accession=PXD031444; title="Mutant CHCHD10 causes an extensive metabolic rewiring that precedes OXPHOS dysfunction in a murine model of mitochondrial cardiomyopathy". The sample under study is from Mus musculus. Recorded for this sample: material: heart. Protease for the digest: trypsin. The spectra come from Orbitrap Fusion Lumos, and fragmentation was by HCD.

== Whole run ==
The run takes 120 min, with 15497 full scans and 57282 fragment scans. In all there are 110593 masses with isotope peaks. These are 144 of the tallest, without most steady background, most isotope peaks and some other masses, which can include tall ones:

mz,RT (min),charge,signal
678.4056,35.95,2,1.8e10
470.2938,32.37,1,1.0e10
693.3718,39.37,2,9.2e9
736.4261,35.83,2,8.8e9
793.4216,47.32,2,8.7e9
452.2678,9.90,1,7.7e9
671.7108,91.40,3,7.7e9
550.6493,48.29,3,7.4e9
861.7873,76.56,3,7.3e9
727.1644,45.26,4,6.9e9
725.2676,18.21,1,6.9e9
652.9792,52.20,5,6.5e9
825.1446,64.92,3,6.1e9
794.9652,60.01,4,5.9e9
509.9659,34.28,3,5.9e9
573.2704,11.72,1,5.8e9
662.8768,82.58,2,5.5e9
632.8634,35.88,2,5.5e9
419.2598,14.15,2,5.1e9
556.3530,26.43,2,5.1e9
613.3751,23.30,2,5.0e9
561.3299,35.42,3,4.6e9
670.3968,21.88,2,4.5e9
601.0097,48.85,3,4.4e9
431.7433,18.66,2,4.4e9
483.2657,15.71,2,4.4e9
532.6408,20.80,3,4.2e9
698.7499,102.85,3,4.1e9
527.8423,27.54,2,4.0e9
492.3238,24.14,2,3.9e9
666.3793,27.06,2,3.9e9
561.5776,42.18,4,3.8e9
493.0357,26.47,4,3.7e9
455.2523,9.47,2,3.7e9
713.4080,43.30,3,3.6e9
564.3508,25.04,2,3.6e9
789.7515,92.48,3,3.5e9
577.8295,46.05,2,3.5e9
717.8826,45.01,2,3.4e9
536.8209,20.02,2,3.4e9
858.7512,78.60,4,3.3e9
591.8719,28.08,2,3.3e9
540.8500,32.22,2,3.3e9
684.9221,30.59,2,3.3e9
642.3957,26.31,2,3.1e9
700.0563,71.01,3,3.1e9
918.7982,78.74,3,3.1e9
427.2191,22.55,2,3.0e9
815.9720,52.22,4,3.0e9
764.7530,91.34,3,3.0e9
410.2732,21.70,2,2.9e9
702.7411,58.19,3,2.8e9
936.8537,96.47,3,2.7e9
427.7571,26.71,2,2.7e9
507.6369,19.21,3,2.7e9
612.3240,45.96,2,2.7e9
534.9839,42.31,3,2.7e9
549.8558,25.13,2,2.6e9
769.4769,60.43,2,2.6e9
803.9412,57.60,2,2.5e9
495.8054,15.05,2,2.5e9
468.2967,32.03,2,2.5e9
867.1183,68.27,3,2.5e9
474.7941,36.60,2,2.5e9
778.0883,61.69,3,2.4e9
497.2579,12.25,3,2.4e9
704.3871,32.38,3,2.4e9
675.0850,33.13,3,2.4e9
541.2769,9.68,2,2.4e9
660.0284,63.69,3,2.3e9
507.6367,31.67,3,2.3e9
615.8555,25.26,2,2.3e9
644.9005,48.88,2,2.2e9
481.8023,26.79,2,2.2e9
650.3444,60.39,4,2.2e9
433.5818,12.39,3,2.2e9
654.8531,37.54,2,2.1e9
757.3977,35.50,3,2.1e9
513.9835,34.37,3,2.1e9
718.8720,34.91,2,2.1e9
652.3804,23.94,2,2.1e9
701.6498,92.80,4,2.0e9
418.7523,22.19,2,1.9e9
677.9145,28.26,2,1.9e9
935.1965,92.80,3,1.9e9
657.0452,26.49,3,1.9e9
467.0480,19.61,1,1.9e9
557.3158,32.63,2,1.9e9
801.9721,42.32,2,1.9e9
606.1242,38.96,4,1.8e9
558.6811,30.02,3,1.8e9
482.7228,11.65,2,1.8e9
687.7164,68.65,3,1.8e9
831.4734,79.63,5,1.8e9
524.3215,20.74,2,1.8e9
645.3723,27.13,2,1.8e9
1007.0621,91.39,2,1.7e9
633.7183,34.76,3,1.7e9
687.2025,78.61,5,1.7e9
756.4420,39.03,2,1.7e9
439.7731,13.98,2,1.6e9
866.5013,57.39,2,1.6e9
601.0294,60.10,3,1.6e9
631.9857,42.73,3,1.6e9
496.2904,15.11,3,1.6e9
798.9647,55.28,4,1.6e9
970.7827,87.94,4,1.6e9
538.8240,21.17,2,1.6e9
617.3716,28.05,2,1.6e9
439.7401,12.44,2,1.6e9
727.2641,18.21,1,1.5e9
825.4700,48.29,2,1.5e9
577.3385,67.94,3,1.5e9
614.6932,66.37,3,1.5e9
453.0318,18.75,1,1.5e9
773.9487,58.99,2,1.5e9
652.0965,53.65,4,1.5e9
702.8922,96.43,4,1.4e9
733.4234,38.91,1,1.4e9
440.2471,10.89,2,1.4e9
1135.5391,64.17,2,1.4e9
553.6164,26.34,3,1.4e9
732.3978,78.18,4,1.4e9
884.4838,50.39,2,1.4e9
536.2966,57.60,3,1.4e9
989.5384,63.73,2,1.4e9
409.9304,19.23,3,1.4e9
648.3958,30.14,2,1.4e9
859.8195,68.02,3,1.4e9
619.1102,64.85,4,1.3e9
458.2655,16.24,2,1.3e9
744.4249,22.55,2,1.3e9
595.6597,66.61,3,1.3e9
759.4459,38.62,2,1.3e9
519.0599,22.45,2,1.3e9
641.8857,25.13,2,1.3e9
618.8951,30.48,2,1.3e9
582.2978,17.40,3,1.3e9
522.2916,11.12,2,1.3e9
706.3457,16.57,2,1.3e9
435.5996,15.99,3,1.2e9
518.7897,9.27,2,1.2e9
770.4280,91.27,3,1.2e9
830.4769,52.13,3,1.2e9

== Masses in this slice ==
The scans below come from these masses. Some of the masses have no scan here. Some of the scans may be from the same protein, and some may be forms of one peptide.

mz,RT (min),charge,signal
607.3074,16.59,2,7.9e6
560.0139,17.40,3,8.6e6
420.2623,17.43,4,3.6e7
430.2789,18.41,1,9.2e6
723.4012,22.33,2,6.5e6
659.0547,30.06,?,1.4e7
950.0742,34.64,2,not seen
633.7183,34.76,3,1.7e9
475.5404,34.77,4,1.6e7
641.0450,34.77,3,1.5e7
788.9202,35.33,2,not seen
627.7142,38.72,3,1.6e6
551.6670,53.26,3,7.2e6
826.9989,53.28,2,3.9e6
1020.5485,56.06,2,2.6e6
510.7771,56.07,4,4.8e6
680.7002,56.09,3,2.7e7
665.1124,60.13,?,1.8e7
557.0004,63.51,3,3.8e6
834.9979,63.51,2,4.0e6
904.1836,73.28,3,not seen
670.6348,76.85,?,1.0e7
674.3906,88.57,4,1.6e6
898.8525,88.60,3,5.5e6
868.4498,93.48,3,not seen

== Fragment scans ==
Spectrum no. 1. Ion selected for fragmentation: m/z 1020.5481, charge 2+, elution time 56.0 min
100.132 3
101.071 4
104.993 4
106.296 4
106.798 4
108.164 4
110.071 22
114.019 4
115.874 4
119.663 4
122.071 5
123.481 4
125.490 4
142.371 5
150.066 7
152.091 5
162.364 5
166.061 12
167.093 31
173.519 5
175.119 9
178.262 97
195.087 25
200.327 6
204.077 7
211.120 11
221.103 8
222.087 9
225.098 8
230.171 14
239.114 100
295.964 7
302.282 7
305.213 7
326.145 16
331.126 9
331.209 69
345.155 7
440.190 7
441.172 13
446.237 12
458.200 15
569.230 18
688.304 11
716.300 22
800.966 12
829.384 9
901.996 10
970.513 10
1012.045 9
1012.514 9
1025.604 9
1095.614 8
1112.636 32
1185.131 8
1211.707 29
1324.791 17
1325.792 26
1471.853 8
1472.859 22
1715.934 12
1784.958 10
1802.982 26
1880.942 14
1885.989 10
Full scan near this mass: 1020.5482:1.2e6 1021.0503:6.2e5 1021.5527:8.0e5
Possible peptides:
  THSDQFLVSFK[TMTpro]DVGR, probability 0.99
Source protein: ATP synthase F(1) complex subunit gamma, mitochondrial (Atp5f1c, Q91VR2)
Annotated peaks: b2 (239.114) | y3 (331.209) | y7 (1112.636) | y8 (1211.707) | y9 isotope (1325.792) | b6 (716.300) | Imm-H (110.071) | b5 (569.230) | y9 (1324.791) | b3 (326.145) | b4 (441.172) | y4 (446.237) | a6 (688.304) | a2 (211.120) | y13-NH3 (1784.958) | b7 (829.384) | y6 (1025.604) | y1 (175.119) | int. SDQ (331.126) | b2-H2O (221.103) | y10 (1471.853) | y7-NH3 (1095.614) | int. HS (225.098) | cleaved tag (305.213) | Imm-Q (101.071)

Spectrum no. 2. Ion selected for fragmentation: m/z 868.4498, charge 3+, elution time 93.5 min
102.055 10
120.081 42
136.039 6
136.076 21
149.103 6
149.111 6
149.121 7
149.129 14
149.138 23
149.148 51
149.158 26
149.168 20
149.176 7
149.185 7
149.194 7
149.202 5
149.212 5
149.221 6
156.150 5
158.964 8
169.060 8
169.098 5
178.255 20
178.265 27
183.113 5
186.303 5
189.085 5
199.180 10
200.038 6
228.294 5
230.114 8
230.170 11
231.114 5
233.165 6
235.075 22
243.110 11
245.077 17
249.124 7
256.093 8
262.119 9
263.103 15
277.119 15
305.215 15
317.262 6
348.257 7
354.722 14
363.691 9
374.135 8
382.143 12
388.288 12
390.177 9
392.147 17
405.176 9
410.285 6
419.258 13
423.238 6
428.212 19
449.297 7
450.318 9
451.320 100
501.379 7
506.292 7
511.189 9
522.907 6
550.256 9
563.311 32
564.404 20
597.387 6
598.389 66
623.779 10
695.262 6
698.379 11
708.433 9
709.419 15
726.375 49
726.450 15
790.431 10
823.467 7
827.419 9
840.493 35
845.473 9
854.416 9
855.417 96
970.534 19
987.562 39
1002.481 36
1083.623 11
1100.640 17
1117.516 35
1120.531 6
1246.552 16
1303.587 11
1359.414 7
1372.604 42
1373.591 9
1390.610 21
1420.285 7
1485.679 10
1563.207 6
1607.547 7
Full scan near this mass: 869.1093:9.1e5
Possible peptides:
  [TMTpro]-NSGYEFDEGSIIFNQFK[TMTpro], probability 0.99
Source protein: ATP synthase F(1) complex subunit gamma, mitochondrial (Atp5f1c, Q91VR2)
Annotated peaks: y1 (451.320) | b5 (855.417) | y2 (598.389) | b4 (726.375) | b10-H2O (1372.604) | Imm-F (120.081) | y5 (987.562) | b6 (1002.481) | y4 (840.493) | b7 (1117.516) | b3 (563.311) | b10 (1390.610) | Imm-Y (136.076) | y5-NH3 (970.534) | int. DE (245.077) | int. EFD (392.147) | y6 (1100.640) | b8 (1246.552) | int. EF (277.119) | cleaved tag (305.215) | y3-NH3 (709.419) | int. FD (263.103) | y3 (726.450) | b1 (419.258) | int. NQ (243.110) | y6-NH3 (1083.623) | a4 (698.379) | b9 (1303.587) | Imm-E (102.055) | b11-H2O (1485.679) | b10-NH3 (1373.591) | int. FN (262.119) | int. FNQ (390.177) | a5 (827.419) | y3-H2O (708.433) | int. EFD-H2O (374.135) | int. EF-CO (249.124) | y4-NH3 (823.467) | b2 (506.292)

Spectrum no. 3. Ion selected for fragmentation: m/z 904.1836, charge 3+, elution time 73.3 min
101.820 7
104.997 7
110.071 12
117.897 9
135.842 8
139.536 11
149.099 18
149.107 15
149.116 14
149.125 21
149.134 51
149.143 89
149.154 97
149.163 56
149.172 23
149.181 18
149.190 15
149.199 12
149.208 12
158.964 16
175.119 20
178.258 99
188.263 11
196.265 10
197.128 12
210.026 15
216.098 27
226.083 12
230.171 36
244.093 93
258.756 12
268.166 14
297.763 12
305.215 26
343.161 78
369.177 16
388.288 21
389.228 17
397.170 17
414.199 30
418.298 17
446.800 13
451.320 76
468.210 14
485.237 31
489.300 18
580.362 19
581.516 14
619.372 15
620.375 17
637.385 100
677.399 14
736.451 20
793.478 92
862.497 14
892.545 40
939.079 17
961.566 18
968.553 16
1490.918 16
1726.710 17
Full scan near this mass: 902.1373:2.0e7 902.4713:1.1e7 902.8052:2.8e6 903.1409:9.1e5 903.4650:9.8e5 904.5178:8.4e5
Possible peptides:
  NEVAALTAAGK[TMTpro]EVM[Oxidation]IVGVGEK[TMTpro], probability 0.99
Source protein: ATP synthase F(1) complex subunit gamma, mitochondrial (Atp5f1c, Q91VR2)
Annotated peaks: y3 (637.385) | b2 (244.093) | y5 (793.478) | b3 (343.161) | y1 (451.320) | y6 (892.545) | b5 (485.237) | b4 (414.199) | a2 (216.098) | cleaved tag (305.215) | y4 (736.451) | y2 (580.362) | b4-NH3 (397.170) | y3-H2O (619.372) | b5-NH3 (468.210) | b2-H2O (226.083)

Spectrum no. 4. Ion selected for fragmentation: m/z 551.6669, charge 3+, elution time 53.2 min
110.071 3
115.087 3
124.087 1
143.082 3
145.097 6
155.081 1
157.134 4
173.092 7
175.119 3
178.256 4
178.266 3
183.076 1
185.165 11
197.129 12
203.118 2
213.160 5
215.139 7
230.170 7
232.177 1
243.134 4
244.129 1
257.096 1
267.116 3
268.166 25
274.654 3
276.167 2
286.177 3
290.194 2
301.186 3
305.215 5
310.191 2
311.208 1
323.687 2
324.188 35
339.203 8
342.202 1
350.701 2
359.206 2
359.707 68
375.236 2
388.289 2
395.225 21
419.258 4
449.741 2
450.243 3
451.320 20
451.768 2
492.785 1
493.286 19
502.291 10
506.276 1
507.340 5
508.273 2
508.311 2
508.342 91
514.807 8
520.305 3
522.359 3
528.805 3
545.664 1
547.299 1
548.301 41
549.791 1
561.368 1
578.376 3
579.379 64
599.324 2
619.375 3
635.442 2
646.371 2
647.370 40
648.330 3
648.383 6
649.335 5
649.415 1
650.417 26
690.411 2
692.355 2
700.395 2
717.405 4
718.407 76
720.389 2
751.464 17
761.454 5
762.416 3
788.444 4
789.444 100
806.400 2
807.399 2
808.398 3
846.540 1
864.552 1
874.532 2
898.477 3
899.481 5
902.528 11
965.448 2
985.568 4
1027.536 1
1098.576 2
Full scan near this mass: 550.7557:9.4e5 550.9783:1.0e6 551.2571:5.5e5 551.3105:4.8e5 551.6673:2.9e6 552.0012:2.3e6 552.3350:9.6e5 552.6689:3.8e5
Possible peptides:
  [TMTpro]-NEVAALTAAGK[TMTpro], probability 0.99
Source protein: ATP synthase F(1) complex subunit gamma, mitochondrial (Atp5f1c, Q91VR2)
Annotated peaks: b5 (789.444) | y2 (508.342) | b4 (718.407) | y3 (579.379) | b2 (548.301) | b3 (647.370) | y4 (650.417) | int. ALT-H2O (268.166) | y1 (451.320) | y5 (751.464) | int. LT-H2O (197.129) | b6 (902.528) | int. TA (173.092) | int. LT (215.139) | int. TA-CO (145.097) | a5 (761.454) | cleaved tag (305.215) | b7-H2O (985.568) | b1 (419.258) | a3 (619.375) | int. AA (143.082) | int. ALT (286.177) | a2 (520.305) | int. AA-CO (115.087) | a4 (690.411) | y3^2 (290.194) | a6 (874.532) | b4-H2O (700.395) | int. TA-H2O (155.081) | precursor-H2O^3 (545.664) | int. TAA (244.129) | y6 (864.552) | y6-H2O (846.540) | y3-H2O (561.368)

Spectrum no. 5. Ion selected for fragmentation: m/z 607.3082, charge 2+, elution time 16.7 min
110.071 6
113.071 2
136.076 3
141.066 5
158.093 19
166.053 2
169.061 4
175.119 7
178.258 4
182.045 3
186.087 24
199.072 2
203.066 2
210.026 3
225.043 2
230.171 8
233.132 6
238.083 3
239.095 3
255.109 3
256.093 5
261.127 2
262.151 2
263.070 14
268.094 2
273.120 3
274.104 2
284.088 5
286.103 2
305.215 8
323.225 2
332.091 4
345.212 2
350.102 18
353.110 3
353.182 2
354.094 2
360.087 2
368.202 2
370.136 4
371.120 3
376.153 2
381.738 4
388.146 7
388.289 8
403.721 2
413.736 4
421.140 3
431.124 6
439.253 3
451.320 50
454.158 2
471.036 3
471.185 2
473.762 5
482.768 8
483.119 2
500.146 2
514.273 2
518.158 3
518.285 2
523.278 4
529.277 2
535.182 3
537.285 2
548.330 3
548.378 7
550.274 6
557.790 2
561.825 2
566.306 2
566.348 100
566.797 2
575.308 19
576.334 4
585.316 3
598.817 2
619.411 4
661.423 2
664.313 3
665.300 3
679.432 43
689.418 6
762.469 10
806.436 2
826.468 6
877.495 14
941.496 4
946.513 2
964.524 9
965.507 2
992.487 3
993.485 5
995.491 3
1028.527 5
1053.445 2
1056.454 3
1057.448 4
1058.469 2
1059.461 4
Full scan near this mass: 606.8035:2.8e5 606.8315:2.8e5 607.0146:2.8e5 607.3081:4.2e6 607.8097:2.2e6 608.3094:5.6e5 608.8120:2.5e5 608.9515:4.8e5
Possible peptides:
  NASDM[Oxidation]IDK[TMTpro], probability 0.99
Source protein: ATP synthase F(1) complex subunit gamma, mitochondrial (Atp5f1c, Q91VR2)
Annotated peaks: y2 (566.348) | y1 (451.320) | y3 (679.432) | b2 (186.087) | a2 (158.093) | precursor-CH4SO^2 (575.308) | int. SDM[Oxidation] (350.102) | y5-CH4SO (877.495) | int. DM[Oxidation] (263.070) | y4-CH4SO (762.469) | y6-CH4SO (964.524) | cleaved tag (305.215) | b4 (388.146) | int. M[Oxidation]I-CO (233.132) | y4 (826.468) | y6 (1028.527) | b3-NH3 (256.093) | y5 (941.496) | b2-NH3 (169.061) | y4-CH4SO^2 (381.738) | b4-H2O (370.136) | int. SDM[Oxidation]-H2O (332.091) | y4^2 (413.736) | b3 (273.120) | b5 (535.182) | b3-H2O (255.109) | int. ASDM[Oxidation] (421.140) | b4-NH3 (371.120) | b5-NH3 (518.158) | int. ASD (274.104) | int. DM[Oxidation]I (376.153) | b5-CH4SO (471.185) | y3-H2O (661.423) | int. SD (203.066) | int. M[Oxidation]I (261.127)

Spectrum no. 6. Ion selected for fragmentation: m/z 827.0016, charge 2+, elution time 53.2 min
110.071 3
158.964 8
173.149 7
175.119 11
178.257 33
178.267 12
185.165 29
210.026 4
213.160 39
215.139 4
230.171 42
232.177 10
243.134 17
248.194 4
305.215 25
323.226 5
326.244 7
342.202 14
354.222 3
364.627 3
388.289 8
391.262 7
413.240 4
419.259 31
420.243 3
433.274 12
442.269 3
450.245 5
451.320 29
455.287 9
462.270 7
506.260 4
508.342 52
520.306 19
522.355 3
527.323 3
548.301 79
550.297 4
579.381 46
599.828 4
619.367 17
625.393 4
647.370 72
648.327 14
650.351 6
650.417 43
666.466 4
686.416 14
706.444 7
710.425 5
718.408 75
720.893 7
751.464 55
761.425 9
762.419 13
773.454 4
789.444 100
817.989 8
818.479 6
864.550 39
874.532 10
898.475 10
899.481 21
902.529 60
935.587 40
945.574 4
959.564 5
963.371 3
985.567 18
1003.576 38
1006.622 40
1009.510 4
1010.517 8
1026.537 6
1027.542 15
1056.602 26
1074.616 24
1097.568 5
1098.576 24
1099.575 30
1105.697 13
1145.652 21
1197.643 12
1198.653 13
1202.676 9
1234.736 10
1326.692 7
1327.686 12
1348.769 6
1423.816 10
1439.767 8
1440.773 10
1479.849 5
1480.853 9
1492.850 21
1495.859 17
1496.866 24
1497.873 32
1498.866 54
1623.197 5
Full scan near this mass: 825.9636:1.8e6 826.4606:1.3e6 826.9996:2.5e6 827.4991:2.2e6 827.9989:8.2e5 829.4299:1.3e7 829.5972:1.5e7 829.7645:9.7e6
The same neutral mass as scan 4, at another charge and at about the same time. The peaks in common include scan 4's b5, b6, y1, y2, y3, y4, y5 and y6.
Possible peptides:
  [TMTpro]-NEVAALTAAGK[TMTpro], probability 0.90
Source protein: ATP synthase F(1) complex subunit gamma, mitochondrial (Atp5f1c, Q91VR2)
Annotated peaks: b5 (789.444) | b2 (548.301) | b4 (718.408) | b3 (647.370) | b6 (902.529) | y5 (751.464) | y2 (508.342) | y3 (579.381) | y4 (650.417) | y7 (935.587) | y8 (1006.622) | y6 (864.550) | b7 (1003.576) | b1 (419.259) | y1 (451.320) | b8-H2O (1056.602) | cleaved tag (305.215) | b8 (1074.616) | b9 (1145.652) | a2 (520.306) | b7-H2O (985.567) | y9 (1105.697) | y10 (1234.736) | a6 (874.532) | b10 (1202.676) | precursor-H2O^2 (817.989) | a1 (391.262) | precursor-NH3^2 (818.479) | int. LT (215.139)

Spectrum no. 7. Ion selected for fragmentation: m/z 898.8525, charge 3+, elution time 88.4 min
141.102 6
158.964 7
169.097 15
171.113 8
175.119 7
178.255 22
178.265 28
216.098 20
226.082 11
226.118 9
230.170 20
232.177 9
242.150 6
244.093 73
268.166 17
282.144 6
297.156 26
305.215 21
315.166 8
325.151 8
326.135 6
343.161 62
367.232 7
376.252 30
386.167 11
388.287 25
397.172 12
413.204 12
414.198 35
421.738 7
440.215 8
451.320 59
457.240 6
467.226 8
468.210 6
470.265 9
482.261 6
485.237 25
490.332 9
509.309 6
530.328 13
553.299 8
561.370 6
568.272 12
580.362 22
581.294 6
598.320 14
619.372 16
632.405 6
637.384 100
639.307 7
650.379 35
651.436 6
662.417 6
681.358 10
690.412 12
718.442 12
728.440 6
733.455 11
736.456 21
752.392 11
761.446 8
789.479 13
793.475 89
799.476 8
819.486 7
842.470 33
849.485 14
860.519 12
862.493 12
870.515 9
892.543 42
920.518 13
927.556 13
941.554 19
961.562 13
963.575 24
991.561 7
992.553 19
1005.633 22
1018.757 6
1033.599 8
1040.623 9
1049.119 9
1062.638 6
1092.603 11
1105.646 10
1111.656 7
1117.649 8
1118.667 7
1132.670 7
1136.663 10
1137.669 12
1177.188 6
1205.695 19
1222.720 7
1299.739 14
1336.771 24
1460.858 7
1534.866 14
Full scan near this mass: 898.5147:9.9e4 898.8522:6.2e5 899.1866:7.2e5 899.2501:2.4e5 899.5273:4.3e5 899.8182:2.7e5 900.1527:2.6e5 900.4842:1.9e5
Against scan 3, the neutral mass is about 15.99 Da lighter. Recurring here: that scan's b4, b5, y1, y2, y3, y4, y5 and y6.
Possible peptides:
  NEVAALTAAGK[TMTpro]EVMIVGVGEK[TMTpro], probability 0.99
Source protein: ATP synthase F(1) complex subunit gamma, mitochondrial (Atp5f1c, Q91VR2)
Annotated peaks: y3 (637.384) | y5 (793.475) | b2 (244.093) | b3 (343.161) | y1 (451.320) | y6 (892.543) | b4 (414.198) | b5 (485.237) | y7 (1005.633) | y2 (580.362) | y4 (736.456) | cleaved tag (305.215) | a2 (216.098) | y3-H2O (619.372) | b6 (598.320) | y12^2 (927.556) | y8 isotope (1137.669) | int. AGK[TMTpro]E (690.412) | y4-H2O (718.442) | b4-NH3 (397.172) | b8-H2O (752.392) | b2-H2O (226.082) | b7-H2O (681.358) | y8 (1136.663) | y15^2 (1049.119) | int. GK[TMTpro] (490.332) | b5-H2O (467.226) | a3 (315.166) | b3-H2O (325.151) | int. VA (171.113) | y17-NH3^2 (1132.670) | y8-H2O (1118.667) | int. VAA (242.150) | int. AAGK[TMTpro] (632.405) | b5-NH3 (468.210) | a5 (457.240) | b3-NH3 (326.135) | b6-NH3 (581.294) | int. AGK[TMTpro] (561.370)

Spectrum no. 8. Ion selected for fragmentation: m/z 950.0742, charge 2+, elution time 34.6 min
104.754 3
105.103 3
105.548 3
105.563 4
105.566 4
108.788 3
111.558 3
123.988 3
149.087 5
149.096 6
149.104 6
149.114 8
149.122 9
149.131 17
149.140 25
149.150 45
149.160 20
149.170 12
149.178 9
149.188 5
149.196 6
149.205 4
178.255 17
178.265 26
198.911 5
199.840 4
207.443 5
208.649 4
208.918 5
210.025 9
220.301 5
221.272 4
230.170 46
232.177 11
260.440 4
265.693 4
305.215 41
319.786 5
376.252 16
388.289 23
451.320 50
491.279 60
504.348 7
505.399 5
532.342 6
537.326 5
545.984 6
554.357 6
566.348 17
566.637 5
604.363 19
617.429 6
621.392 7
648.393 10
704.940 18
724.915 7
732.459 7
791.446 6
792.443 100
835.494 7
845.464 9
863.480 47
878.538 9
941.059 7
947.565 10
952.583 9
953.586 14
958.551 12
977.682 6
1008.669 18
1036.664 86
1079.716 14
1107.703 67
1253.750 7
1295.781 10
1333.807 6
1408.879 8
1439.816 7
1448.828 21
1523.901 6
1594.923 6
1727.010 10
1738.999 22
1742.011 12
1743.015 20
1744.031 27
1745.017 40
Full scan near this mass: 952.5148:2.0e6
Possible peptides:
  [TMTpro]-ADIK[TMTpro]APEDK[TMTpro], probability 0.99
Source protein: ATP synthase F(1) complex subunit gamma, mitochondrial (Atp5f1c, Q91VR2)
Annotated peaks: y4 (792.443) | b4 (1036.664) | b5 (1107.703) | b2 (491.279) | y1 (451.320) | y5 (863.480) | cleaved tag (305.215) | b8 (1448.828) | b3 (604.363) | y7^2 (704.940) | a4 (1008.669) | y2 (566.348) | b1 (376.252) | y6 (1295.781) | y6^2 (648.393) | y5-H2O (845.464) | y7 (1408.879) | int. K[TMTpro]A (504.348) | int. DIK[TMTpro]A (732.459) | precursor-H2O^2 (941.059) | b8^2 (724.915) | b7 (1333.807) | int. IK[TMTpro]A (617.429) | b5^2 (554.357) | y8 (1523.901)

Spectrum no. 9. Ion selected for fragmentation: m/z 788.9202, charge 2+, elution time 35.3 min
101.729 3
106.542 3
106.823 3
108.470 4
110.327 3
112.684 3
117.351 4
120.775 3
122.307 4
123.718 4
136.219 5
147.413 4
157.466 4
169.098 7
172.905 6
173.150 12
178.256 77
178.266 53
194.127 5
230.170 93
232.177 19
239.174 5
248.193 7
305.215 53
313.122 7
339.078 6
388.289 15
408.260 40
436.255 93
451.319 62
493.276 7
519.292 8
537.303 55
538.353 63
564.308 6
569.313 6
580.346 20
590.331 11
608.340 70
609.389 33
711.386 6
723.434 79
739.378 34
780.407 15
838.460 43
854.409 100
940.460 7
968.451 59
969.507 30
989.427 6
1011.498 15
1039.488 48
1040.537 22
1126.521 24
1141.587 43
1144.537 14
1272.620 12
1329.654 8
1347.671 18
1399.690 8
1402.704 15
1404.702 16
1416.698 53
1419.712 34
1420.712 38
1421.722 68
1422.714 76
Possible peptides:
  [TMTpro]-MTAMDNASK[TMTpro], probability 0.99
Source protein: ATP synthase F(1) complex subunit gamma, mitochondrial (Atp5f1c, Q91VR2)
Annotated peaks: b5 (854.409) | b1 (436.255) | y4 (723.434) | b3 (608.340) | y2 (538.353) | y1 (451.319) | b6 (968.451) | b2 (537.303) | cleaved tag (305.215) | b7 (1039.488) | y5 (838.460) | y8 (1141.587) | a1 (408.260) | b4 (739.378) | y3 (609.389) | y6 (969.507) | b8 (1126.521) | y7 (1040.537) | a3 (580.346) | precursor-NH3^2 (780.407) | a7 (1011.498) | b3-H2O (590.331) | b2-H2O (519.292) | a6 (940.460) | a4 (711.386)

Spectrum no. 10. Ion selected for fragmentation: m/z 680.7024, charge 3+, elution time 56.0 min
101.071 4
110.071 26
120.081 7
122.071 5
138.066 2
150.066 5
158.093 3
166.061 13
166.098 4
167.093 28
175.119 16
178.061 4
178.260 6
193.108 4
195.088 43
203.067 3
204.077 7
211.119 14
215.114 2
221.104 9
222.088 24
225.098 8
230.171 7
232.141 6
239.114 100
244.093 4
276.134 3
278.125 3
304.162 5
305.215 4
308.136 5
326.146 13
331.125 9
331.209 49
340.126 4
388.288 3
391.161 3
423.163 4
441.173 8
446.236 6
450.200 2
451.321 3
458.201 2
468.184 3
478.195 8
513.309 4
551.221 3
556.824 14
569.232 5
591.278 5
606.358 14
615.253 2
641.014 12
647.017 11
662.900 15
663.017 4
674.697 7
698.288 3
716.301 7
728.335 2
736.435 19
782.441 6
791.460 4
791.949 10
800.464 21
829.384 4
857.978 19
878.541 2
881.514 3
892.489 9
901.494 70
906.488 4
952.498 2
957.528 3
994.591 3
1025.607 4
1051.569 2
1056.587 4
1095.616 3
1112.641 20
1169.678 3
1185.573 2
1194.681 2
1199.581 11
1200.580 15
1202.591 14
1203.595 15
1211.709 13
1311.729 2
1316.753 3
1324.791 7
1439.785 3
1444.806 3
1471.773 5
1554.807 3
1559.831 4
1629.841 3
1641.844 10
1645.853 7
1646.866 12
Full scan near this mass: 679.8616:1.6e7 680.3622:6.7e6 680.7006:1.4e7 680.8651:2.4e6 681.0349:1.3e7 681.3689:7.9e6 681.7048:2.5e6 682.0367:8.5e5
Same neutral mass as scan 1, at another charge and at about the same time. Shared peaks include that scan's b7, y1, y3, y4, y6, y7, y8 and y9.
Possible peptides:
  THSDQFLVSFK[TMTpro]DVGR, probability 0.99
Source protein: ATP synthase F(1) complex subunit gamma, mitochondrial (Atp5f1c, Q91VR2)
Annotated peaks: b2 (239.114) | y13^2 (901.494) | y3 (331.209) | Imm-H (110.071) | y11^2 (800.464) | y7 (1112.641) | y10^2 (736.435) | y12^2 (857.978) | y1 (175.119) | y9^2 (662.900) | y7^2 (556.824) | a2 (211.119) | y8^2 (606.358) | b3 (326.146) | y8 (1211.709) | y14^3 (647.017) | y11-NH3^2 (791.949) | int. SDQ (331.125) | b2-H2O (221.104) | y13-H2O^2 (892.489) | int. SDQF (478.195) | int. HS (225.098) | b4 (441.173) | precursor-H2O^3 (674.697) | b6 (716.301) | Imm-F (120.081) | y9 (1324.791) | y2 (232.141) | y4 (446.236) | int. SFK[TMTpro]D (782.441) | b5 (569.232) | b3-H2O (308.136) | y6 (1025.607) | Imm-Q (101.071) | b7 (829.384) | int. HSD (340.126) | b4-H2O (423.163) | int. DQ (244.093) | y11-H2O^2 (791.460) | y6^2 (513.309) | cleaved tag (305.215) | y7-NH3 (1095.616) | int. QF (276.134) | y1-NH3 (158.093) | int. DQF (391.161) | int. HSDQ (468.184) | b6-H2O (698.288) | b5-H2O (551.221) | int. SD (203.067) | y5 (878.541) | y2-NH3 (215.114) | y8-NH3 (1194.681)

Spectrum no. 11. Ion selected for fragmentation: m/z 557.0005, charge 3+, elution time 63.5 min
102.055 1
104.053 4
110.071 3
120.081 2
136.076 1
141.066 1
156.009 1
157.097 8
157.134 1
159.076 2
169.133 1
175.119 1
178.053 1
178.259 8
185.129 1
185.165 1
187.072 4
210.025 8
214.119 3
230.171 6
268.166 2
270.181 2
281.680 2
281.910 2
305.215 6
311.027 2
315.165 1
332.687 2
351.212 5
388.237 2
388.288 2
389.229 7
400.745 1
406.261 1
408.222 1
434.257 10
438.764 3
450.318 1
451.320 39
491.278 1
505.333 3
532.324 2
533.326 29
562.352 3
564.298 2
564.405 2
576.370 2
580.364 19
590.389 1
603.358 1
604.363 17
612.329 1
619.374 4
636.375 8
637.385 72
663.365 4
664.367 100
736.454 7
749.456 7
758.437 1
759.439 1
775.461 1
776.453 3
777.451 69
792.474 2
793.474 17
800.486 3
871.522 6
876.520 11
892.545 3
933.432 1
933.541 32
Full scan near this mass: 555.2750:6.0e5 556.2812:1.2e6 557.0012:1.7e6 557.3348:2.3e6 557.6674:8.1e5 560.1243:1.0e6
Compared with scan 7, the neutral mass is about 1025.56 Da lighter. The peaks in common include that scan's y1, y2, y3, y4, y5 and y6.
Possible peptides:
  [TMTpro]-EVMIVGVGEK[TMTpro], probability 0.99
Source protein: ATP synthase F(1) complex subunit gamma, mitochondrial (Atp5f1c, Q91VR2)
Annotated peaks: b3 (664.367) | y3 (637.385) | b4 (777.451) | y1 (451.320) | b6 (933.541) | b2 (533.326) | y2 (580.364) | y5 (793.474) | b5 (876.520) | b1 (434.257) | a3 (636.375) | int. VG (157.097) | y4 (736.454) | a4 (749.456) | cleaved tag (305.215) | int. GE (187.072) | y3-H2O (619.374) | Imm-M (104.053) | y5-NH3 (776.453) | y2-H2O (562.352) | y6 (892.545) | a2 (505.333) | int. GVG (214.119) | y2-H2O^2 (281.680) | y5-H2O^2 (388.237) | int. IVG (270.181) | int. GE-CO (159.076) | a1 (406.261) | y5-H2O (775.461) | b4-H2O (759.439) | Imm-E (102.055)

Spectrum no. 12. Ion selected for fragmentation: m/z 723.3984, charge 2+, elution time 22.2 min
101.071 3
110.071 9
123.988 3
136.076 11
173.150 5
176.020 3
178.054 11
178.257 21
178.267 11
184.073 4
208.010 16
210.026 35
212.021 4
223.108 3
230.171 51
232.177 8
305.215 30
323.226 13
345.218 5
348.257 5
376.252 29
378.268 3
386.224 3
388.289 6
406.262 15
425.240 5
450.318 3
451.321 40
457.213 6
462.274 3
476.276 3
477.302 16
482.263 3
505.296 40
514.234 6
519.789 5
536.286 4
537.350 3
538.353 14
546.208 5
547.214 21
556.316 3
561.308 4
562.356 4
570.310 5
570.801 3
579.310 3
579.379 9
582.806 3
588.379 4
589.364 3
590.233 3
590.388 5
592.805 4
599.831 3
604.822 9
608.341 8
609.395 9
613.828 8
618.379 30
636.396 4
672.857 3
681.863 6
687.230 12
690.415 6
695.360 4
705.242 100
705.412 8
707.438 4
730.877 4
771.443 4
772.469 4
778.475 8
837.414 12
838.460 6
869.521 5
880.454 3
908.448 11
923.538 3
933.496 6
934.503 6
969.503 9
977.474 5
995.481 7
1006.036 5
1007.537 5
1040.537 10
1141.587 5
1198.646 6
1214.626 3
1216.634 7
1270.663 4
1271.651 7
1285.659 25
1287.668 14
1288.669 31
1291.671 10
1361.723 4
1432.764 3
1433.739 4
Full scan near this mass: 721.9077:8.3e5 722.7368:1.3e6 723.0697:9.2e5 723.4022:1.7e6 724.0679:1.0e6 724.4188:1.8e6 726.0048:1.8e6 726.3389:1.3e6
Compared with scan 9, the neutral mass is about 131.04 Da lighter. The peaks in common include that scan's y1, y2, y3, y5, y6 and y7. Moved by the same mass: scan 9's b2 to 406.262 (b1 here), b3 to 477.302 (b2 here), b4 to 608.341 (b3 here), b6 to 837.414 (b5 here), b7 to 908.448 (b6 here).
Possible peptides:
  [TMTpro]-TAMDNASK[TMTpro], probability 0.99
Source protein: ATP synthase F(1) complex subunit gamma, mitochondrial (Atp5f1c, Q91VR2)
Annotated peaks: y1 (451.321) | cleaved tag (305.215) | b2 (477.302) | b1 (406.262) | y2 (538.353) | b5 (837.414) | b6 (908.448) | y7 (1040.537) | y6 (969.503) | y3 (609.395) | b3 (608.341) | b7 (995.481) | y5 (838.460) | b7-H2O (977.474) | a6 (880.454) | a1 (378.268)

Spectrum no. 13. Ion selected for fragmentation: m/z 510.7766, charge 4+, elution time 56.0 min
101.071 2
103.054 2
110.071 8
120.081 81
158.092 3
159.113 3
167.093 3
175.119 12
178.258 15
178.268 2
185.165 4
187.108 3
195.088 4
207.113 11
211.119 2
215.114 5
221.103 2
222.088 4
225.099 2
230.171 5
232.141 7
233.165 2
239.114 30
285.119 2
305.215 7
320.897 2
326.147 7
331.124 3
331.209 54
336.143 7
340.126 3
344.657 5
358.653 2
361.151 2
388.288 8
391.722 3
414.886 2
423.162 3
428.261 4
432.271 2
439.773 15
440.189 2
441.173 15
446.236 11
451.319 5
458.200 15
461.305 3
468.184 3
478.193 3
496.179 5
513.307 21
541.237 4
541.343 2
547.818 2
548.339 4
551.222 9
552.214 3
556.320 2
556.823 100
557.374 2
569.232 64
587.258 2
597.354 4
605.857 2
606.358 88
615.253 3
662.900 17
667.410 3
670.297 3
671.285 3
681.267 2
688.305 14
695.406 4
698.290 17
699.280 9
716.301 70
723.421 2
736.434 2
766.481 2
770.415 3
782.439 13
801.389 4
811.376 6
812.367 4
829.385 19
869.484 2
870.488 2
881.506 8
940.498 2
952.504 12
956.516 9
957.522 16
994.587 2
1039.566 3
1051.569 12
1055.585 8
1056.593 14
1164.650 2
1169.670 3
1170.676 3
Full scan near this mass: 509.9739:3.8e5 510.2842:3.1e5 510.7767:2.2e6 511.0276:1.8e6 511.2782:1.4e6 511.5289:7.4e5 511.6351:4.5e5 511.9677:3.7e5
Same neutral mass as scan 1, at another charge and at about the same time. Shared peaks include that scan's b3, b4, b5, b6, b7, y1, y3 and y4.
Possible peptides:
  THSDQFLVSFK[TMTpro]DVGR, probability 0.99
Source protein: ATP synthase F(1) complex subunit gamma, mitochondrial (Atp5f1c, Q91VR2)
Annotated peaks: y7^2 (556.823) | y8^2 (606.358) | Imm-F (120.081) | b6 (716.301) | b5 (569.232) | y3 (331.209) | b2 (239.114) | y6^2 (513.307) | b7 (829.385) | b6-H2O (698.290) | y9^2 (662.900) | y5^2 (439.773) | b4 (441.173) | a6 (688.305) | int. SFK[TMTpro]D (782.439) | y1 (175.119) | y4 (446.236) | b5-H2O (551.222) | b6-NH3 (699.280) | Imm-H (110.071) | y2 (232.141) | b3 (326.147) | cleaved tag (305.215) | b7-H2O (811.376) | y2-NH3 (215.114) | a5 (541.237) | int. FK[TMTpro]D (695.406) | y8-H2O^2 (597.354) | int. K[TMTpro]D (548.339) | a7 (801.389) | int. VS (187.108) | int. HSDQ (468.184) | b4-H2O (423.162) | int. SDQF (478.193) | int. HSD (340.126) | int. SFK[TMTpro] (667.410) | y1-NH3 (158.092) | int. SDQ (331.124) | int. VS-CO (159.113) | b5^2 (285.119) | int. VSFK[TMTpro] (766.481) | int. HS (225.099) | a2 (211.119) | y7-H2O^2 (547.818) | b2-H2O (221.103) | b6^2 (358.653) | Imm-Q (101.071) | y10^2 (736.434)

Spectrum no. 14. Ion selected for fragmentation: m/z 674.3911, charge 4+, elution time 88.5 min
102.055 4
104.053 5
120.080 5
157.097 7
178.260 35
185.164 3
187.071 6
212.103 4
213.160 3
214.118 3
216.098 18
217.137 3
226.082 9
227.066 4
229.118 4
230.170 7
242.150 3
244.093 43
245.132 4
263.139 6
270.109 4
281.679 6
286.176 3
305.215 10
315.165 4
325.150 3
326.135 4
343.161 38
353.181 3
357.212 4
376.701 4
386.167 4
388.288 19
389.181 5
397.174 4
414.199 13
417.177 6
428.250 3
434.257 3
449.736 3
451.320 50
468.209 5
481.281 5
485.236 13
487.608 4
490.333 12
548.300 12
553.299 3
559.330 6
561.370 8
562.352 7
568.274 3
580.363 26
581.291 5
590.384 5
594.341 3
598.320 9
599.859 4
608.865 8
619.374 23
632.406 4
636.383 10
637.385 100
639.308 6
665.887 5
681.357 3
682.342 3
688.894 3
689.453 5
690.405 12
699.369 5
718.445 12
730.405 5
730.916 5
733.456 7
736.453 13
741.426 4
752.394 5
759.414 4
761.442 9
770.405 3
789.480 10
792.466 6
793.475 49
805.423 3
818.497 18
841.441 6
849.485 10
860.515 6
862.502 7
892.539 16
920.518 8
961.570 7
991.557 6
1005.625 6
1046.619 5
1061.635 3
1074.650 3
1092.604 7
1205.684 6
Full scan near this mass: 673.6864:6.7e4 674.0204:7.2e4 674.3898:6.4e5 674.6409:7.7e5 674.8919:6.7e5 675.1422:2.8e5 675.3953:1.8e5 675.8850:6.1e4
Same neutral mass as scan 7, at another charge and at about the same time. The peaks in common include scan 7's b6, y1, y2, y3, y4, y5, y6 and y7.
Possible peptides:
  NEVAALTAAGK[TMTpro]EVMIVGVGEK[TMTpro], probability 0.99
Source protein: ATP synthase F(1) complex subunit gamma, mitochondrial (Atp5f1c, Q91VR2)
Annotated peaks: y3 (637.385) | y1 (451.320) | y5 (793.475) | b2 (244.093) | b3 (343.161) | y2 (580.363) | y3-H2O (619.374) | a2 (216.098) | y6 (892.539) | b5 (485.236) | b4 (414.199) | y4 (736.453) | y4-H2O (718.445) | int. GK[TMTpro] (490.333) | cleaved tag (305.215) | b6 (598.320) | b2-H2O (226.082) | int. AGK[TMTpro] (561.370) | y2-H2O (562.352) | int. VG (157.097) | y7 (1005.625) | y2-H2O^2 (281.679) | int. K[TMTpro]EVM (792.466) | int. GE (187.071) | b9 (841.441) | b8-H2O (752.394) | b5-NH3 (468.209) | b12^2 (730.405) | b7 (699.369) | b11^2 (665.887) | b6-NH3 (581.291) | Imm-M (104.053) | int. MI (245.132) | b4-NH3 (397.174) | int. AALT (357.212) | int. AAGK[TMTpro] (632.406) | int. EV (229.118) | Imm-E (102.055) | b2-NH3 (227.066) | b3-NH3 (326.135) | a3 (315.165) | int. VAA (242.150) | int. IV (213.160) | b7-NH3 (682.342) | b3-H2O (325.150) | int. IV-CO (185.164) | b7-H2O (681.357) | int. MI-CO (217.137) | int. ALT (286.176) | int. GVG (214.118) | b8 (770.405)

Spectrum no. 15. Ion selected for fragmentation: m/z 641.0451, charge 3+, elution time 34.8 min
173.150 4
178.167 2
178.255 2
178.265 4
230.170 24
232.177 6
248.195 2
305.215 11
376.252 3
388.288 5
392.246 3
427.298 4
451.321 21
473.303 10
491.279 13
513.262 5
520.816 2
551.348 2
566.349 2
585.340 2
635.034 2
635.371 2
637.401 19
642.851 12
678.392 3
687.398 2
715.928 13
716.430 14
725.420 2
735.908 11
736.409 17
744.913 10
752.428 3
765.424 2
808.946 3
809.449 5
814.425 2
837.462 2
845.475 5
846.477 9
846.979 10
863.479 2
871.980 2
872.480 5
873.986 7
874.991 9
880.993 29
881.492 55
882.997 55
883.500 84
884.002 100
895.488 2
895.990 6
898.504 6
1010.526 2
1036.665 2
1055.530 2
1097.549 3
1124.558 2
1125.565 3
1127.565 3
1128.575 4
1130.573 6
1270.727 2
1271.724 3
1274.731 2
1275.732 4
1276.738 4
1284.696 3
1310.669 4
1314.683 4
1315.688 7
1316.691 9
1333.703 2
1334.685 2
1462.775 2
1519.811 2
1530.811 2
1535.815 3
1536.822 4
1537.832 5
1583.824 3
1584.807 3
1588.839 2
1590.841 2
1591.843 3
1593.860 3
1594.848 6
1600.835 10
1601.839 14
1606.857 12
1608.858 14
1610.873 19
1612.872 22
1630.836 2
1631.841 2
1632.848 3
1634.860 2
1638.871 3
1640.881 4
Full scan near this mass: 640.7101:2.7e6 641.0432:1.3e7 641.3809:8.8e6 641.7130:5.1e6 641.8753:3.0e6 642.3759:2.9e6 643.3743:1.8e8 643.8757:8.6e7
Possible peptides:
  [TMTpro]-ADIK[TMTpro]APEDK[TMTpro] and a sodium ion in place of a proton (+21.982 Da), position not fixed by the fragments, probability 0.40
  another sequence or form, probability 0.60
Source protein: ATP synthase F(1) complex subunit gamma, mitochondrial (Atp5f1c, Q91VR2), if the peptide is right
Annotated peaks: y1 (451.321) | b8^2 isotope (736.409) | y7^2 isotope (716.430) | y7^2 (715.928) | b2 (491.279) | b8^2 (735.908) | cleaved tag (305.215) | b1 (376.252) | b7^2 (678.392) | y4 (814.425) | precursor-NH3^3 (635.371) | y2 (566.349) | b4 (1036.665)

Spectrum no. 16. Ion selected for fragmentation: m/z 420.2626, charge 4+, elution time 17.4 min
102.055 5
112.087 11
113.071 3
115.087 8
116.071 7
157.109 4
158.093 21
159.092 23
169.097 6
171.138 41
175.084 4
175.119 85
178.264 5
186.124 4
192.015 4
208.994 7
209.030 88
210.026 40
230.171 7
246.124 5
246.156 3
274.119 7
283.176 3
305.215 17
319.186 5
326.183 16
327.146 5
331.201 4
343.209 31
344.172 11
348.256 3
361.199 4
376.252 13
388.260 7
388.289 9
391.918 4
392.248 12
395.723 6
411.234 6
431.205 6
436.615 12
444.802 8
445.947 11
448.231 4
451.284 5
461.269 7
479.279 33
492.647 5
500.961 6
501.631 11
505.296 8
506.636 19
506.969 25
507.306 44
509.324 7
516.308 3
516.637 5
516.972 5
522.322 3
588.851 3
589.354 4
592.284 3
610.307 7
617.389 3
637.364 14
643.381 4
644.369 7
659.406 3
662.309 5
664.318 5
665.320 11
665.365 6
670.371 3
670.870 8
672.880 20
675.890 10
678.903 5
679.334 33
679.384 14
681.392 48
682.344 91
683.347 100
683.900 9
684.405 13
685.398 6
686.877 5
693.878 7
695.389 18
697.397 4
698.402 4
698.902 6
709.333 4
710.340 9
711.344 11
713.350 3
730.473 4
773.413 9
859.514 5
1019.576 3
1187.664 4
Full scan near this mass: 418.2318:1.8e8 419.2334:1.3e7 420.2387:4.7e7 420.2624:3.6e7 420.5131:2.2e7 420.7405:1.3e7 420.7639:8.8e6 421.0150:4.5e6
Possible peptides:
  [TMTpro]-AERELK[TMTpro]PAR, probability 0.99
Source protein: ATP synthase F(1) complex subunit gamma, mitochondrial (Atp5f1c, Q91VR2)
Annotated peaks: y1 (175.119) | y3 (343.209) | y1-NH3 (158.093) | cleaved tag (305.215) | y3-NH3 (326.183) | b1 (376.252) | b6^3 (445.947) | Imm-R-NH3 (112.087) | b4-NH3 (773.413) | b2 (505.296) | y5^2 (444.802) | b3-NH3 (644.369) | y6^2 (509.324) | y4^2 (388.260) | b4^2 (395.723) | Imm-E (102.055) | b3^2 (331.201) | y1-H2O (157.109) | b3-H2O (643.381) | y7^3 (391.918) | y2 (246.156) | b6-H2O^2 (659.406) | a1 (348.256)

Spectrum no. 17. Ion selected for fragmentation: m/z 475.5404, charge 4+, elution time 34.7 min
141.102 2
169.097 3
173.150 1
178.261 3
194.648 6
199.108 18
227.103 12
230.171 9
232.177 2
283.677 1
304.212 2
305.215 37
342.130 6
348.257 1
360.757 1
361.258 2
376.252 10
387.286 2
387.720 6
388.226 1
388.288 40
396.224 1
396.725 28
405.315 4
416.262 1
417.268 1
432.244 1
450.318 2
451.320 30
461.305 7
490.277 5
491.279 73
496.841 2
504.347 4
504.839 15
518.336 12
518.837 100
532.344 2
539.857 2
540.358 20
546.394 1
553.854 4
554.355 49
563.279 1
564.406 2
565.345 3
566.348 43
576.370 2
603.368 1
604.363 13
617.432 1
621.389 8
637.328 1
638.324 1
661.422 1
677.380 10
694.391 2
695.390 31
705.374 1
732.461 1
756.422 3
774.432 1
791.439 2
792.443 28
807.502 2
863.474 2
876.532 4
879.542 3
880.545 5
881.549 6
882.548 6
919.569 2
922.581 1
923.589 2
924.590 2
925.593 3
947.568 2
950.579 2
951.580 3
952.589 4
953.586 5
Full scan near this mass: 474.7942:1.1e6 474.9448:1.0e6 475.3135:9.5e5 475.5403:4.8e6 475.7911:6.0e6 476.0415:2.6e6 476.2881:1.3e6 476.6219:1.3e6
The same neutral mass as scan 8, in a different charge state and at about the same time. Recurring here: scan 8's b1, b2, b3, b5^2, y1, y2, y4 and y5.
Possible peptides:
  [TMTpro]-ADIK[TMTpro]APEDK[TMTpro], probability 0.99
Source protein: ATP synthase F(1) complex subunit gamma, mitochondrial (Atp5f1c, Q91VR2)
Annotated peaks: b4^2 (518.837) | b2 (491.279) | b5^2 (554.355) | y2 (566.348) | cleaved tag (305.215) | y3 (695.390) | y1 (451.320) | y4^2 (396.725) | y4 (792.443) | int. PE-CO (199.108) | b3 (604.363) | int. PE (227.103) | b1 (376.252) | y3-H2O (677.380) | int. PED (342.130) | y4-H2O^2 (387.720) | int. K[TMTpro]A (504.347) | int. AP (169.097) | int. AP-CO (141.102) | a3 (576.370) | y5 (863.474) | a1 (348.257) | y5^2 (432.244) | y2^2 (283.677) | y4-H2O (774.432) | int. DIK[TMTpro]A (732.461) | int. IK[TMTpro]A (617.432) | int. IK[TMTpro] (546.394) | int. DIK[TMTpro] (661.422)

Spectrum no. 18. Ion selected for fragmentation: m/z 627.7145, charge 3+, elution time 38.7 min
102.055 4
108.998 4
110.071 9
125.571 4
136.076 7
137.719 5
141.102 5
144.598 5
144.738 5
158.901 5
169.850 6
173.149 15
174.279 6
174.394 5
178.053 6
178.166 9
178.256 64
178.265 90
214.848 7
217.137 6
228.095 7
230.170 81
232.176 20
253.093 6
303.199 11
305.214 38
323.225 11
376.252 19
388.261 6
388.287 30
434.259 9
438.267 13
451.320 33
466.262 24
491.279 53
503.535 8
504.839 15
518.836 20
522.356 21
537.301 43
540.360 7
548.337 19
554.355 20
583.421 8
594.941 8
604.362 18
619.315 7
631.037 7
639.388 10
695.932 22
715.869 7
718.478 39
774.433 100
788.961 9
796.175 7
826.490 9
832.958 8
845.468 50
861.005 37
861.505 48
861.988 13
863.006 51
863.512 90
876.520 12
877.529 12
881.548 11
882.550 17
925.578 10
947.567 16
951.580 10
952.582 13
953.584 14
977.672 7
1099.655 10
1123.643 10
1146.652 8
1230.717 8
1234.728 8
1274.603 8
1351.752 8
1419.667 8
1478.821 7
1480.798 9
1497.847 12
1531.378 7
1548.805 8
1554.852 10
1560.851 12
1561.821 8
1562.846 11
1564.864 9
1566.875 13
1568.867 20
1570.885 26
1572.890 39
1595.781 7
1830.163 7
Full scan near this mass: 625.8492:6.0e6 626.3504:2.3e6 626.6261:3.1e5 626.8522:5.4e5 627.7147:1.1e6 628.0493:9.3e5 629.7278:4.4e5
Relative to scan 17, this peptide measures about 18.01 Da lighter. Recurring here: that scan's b1, b2, b3, b4^2, b5^2 and y1. Shifted by that mass: scan 17's y2 to 548.337, y4 to 774.433, y5 to 845.468.
Possible peptides:
  [TMTpro]-ADIK[TMTpro]APED[Dehydrated]K[TMTpro], probability 0.85
  another sequence or form, probability 0.15
Source protein: ATP synthase F(1) complex subunit gamma, mitochondrial (Atp5f1c, Q91VR2)
Annotated peaks: y4 (774.433) | b2 (491.279) | y5 (845.468) | cleaved tag (305.214) | y1 (451.320) | y7^2 (695.932) | b5^2 (554.355) | b4^2 (518.836) | b1 (376.252) | y2 (548.337) | b3 (604.362) | y6^2 (639.388) | Imm-E (102.055)

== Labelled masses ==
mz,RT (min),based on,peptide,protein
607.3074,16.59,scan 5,NASDM[Oxidation]IDK[TMTpro],Atp5f1c
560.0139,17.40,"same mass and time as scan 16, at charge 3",[TMTpro]-AERELK[TMTpro]PAR,Atp5f1c
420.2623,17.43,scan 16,[TMTpro]-AERELK[TMTpro]PAR,Atp5f1c
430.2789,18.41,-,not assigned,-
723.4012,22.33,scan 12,[TMTpro]-TAMDNASK[TMTpro],Atp5f1c
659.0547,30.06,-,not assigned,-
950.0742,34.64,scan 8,[TMTpro]-ADIK[TMTpro]APEDK[TMTpro],Atp5f1c
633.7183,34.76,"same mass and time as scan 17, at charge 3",[TMTpro]-ADIK[TMTpro]APEDK[TMTpro],Atp5f1c
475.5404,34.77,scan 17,[TMTpro]-ADIK[TMTpro]APEDK[TMTpro],Atp5f1c
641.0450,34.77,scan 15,[TMTpro]-ADIK[TMTpro]APEDK[TMTpro] + a sodium ion in place of a proton (+21.982 Da) (site open) (only a guess),"Atp5f1c, if the peptide is right"
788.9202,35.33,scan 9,[TMTpro]-MTAMDNASK[TMTpro],Atp5f1c
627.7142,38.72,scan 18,[TMTpro]-ADIK[TMTpro]APED[Dehydrated]K[TMTpro],Atp5f1c
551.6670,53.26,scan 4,[TMTpro]-NEVAALTAAGK[TMTpro],Atp5f1c
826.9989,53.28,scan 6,[TMTpro]-NEVAALTAAGK[TMTpro],Atp5f1c
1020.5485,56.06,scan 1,THSDQFLVSFK[TMTpro]DVGR,Atp5f1c
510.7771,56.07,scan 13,THSDQFLVSFK[TMTpro]DVGR,Atp5f1c
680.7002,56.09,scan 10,THSDQFLVSFK[TMTpro]DVGR,Atp5f1c
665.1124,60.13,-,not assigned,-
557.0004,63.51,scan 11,[TMTpro]-EVMIVGVGEK[TMTpro],Atp5f1c
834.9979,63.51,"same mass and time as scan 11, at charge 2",[TMTpro]-EVMIVGVGEK[TMTpro],Atp5f1c
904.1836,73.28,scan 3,NEVAALTAAGK[TMTpro]EVM[Oxidation]IVGVGEK[TMTpro],Atp5f1c
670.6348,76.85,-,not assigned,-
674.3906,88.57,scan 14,NEVAALTAAGK[TMTpro]EVMIVGVGEK[TMTpro],Atp5f1c
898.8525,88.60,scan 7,NEVAALTAAGK[TMTpro]EVMIVGVGEK[TMTpro],Atp5f1c
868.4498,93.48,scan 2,[TMTpro]-NSGYEFDEGSIIFNQFK[TMTpro],Atp5f1c

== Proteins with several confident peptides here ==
- Scans 1, 2, 3, 4, 5, 6, 7, 8, 9, 10, 11, 12, 13, 14, 16, 17 and 18: 10 peptides of ATP synthase F(1) complex subunit gamma, mitochondrial (Atp5f1c, Q91VR2). These scans cover residues 59-67, 80-88, 116-136, 144-158, 175-191 and 254-270 of its 298 residues. Scan 15 may belong here too.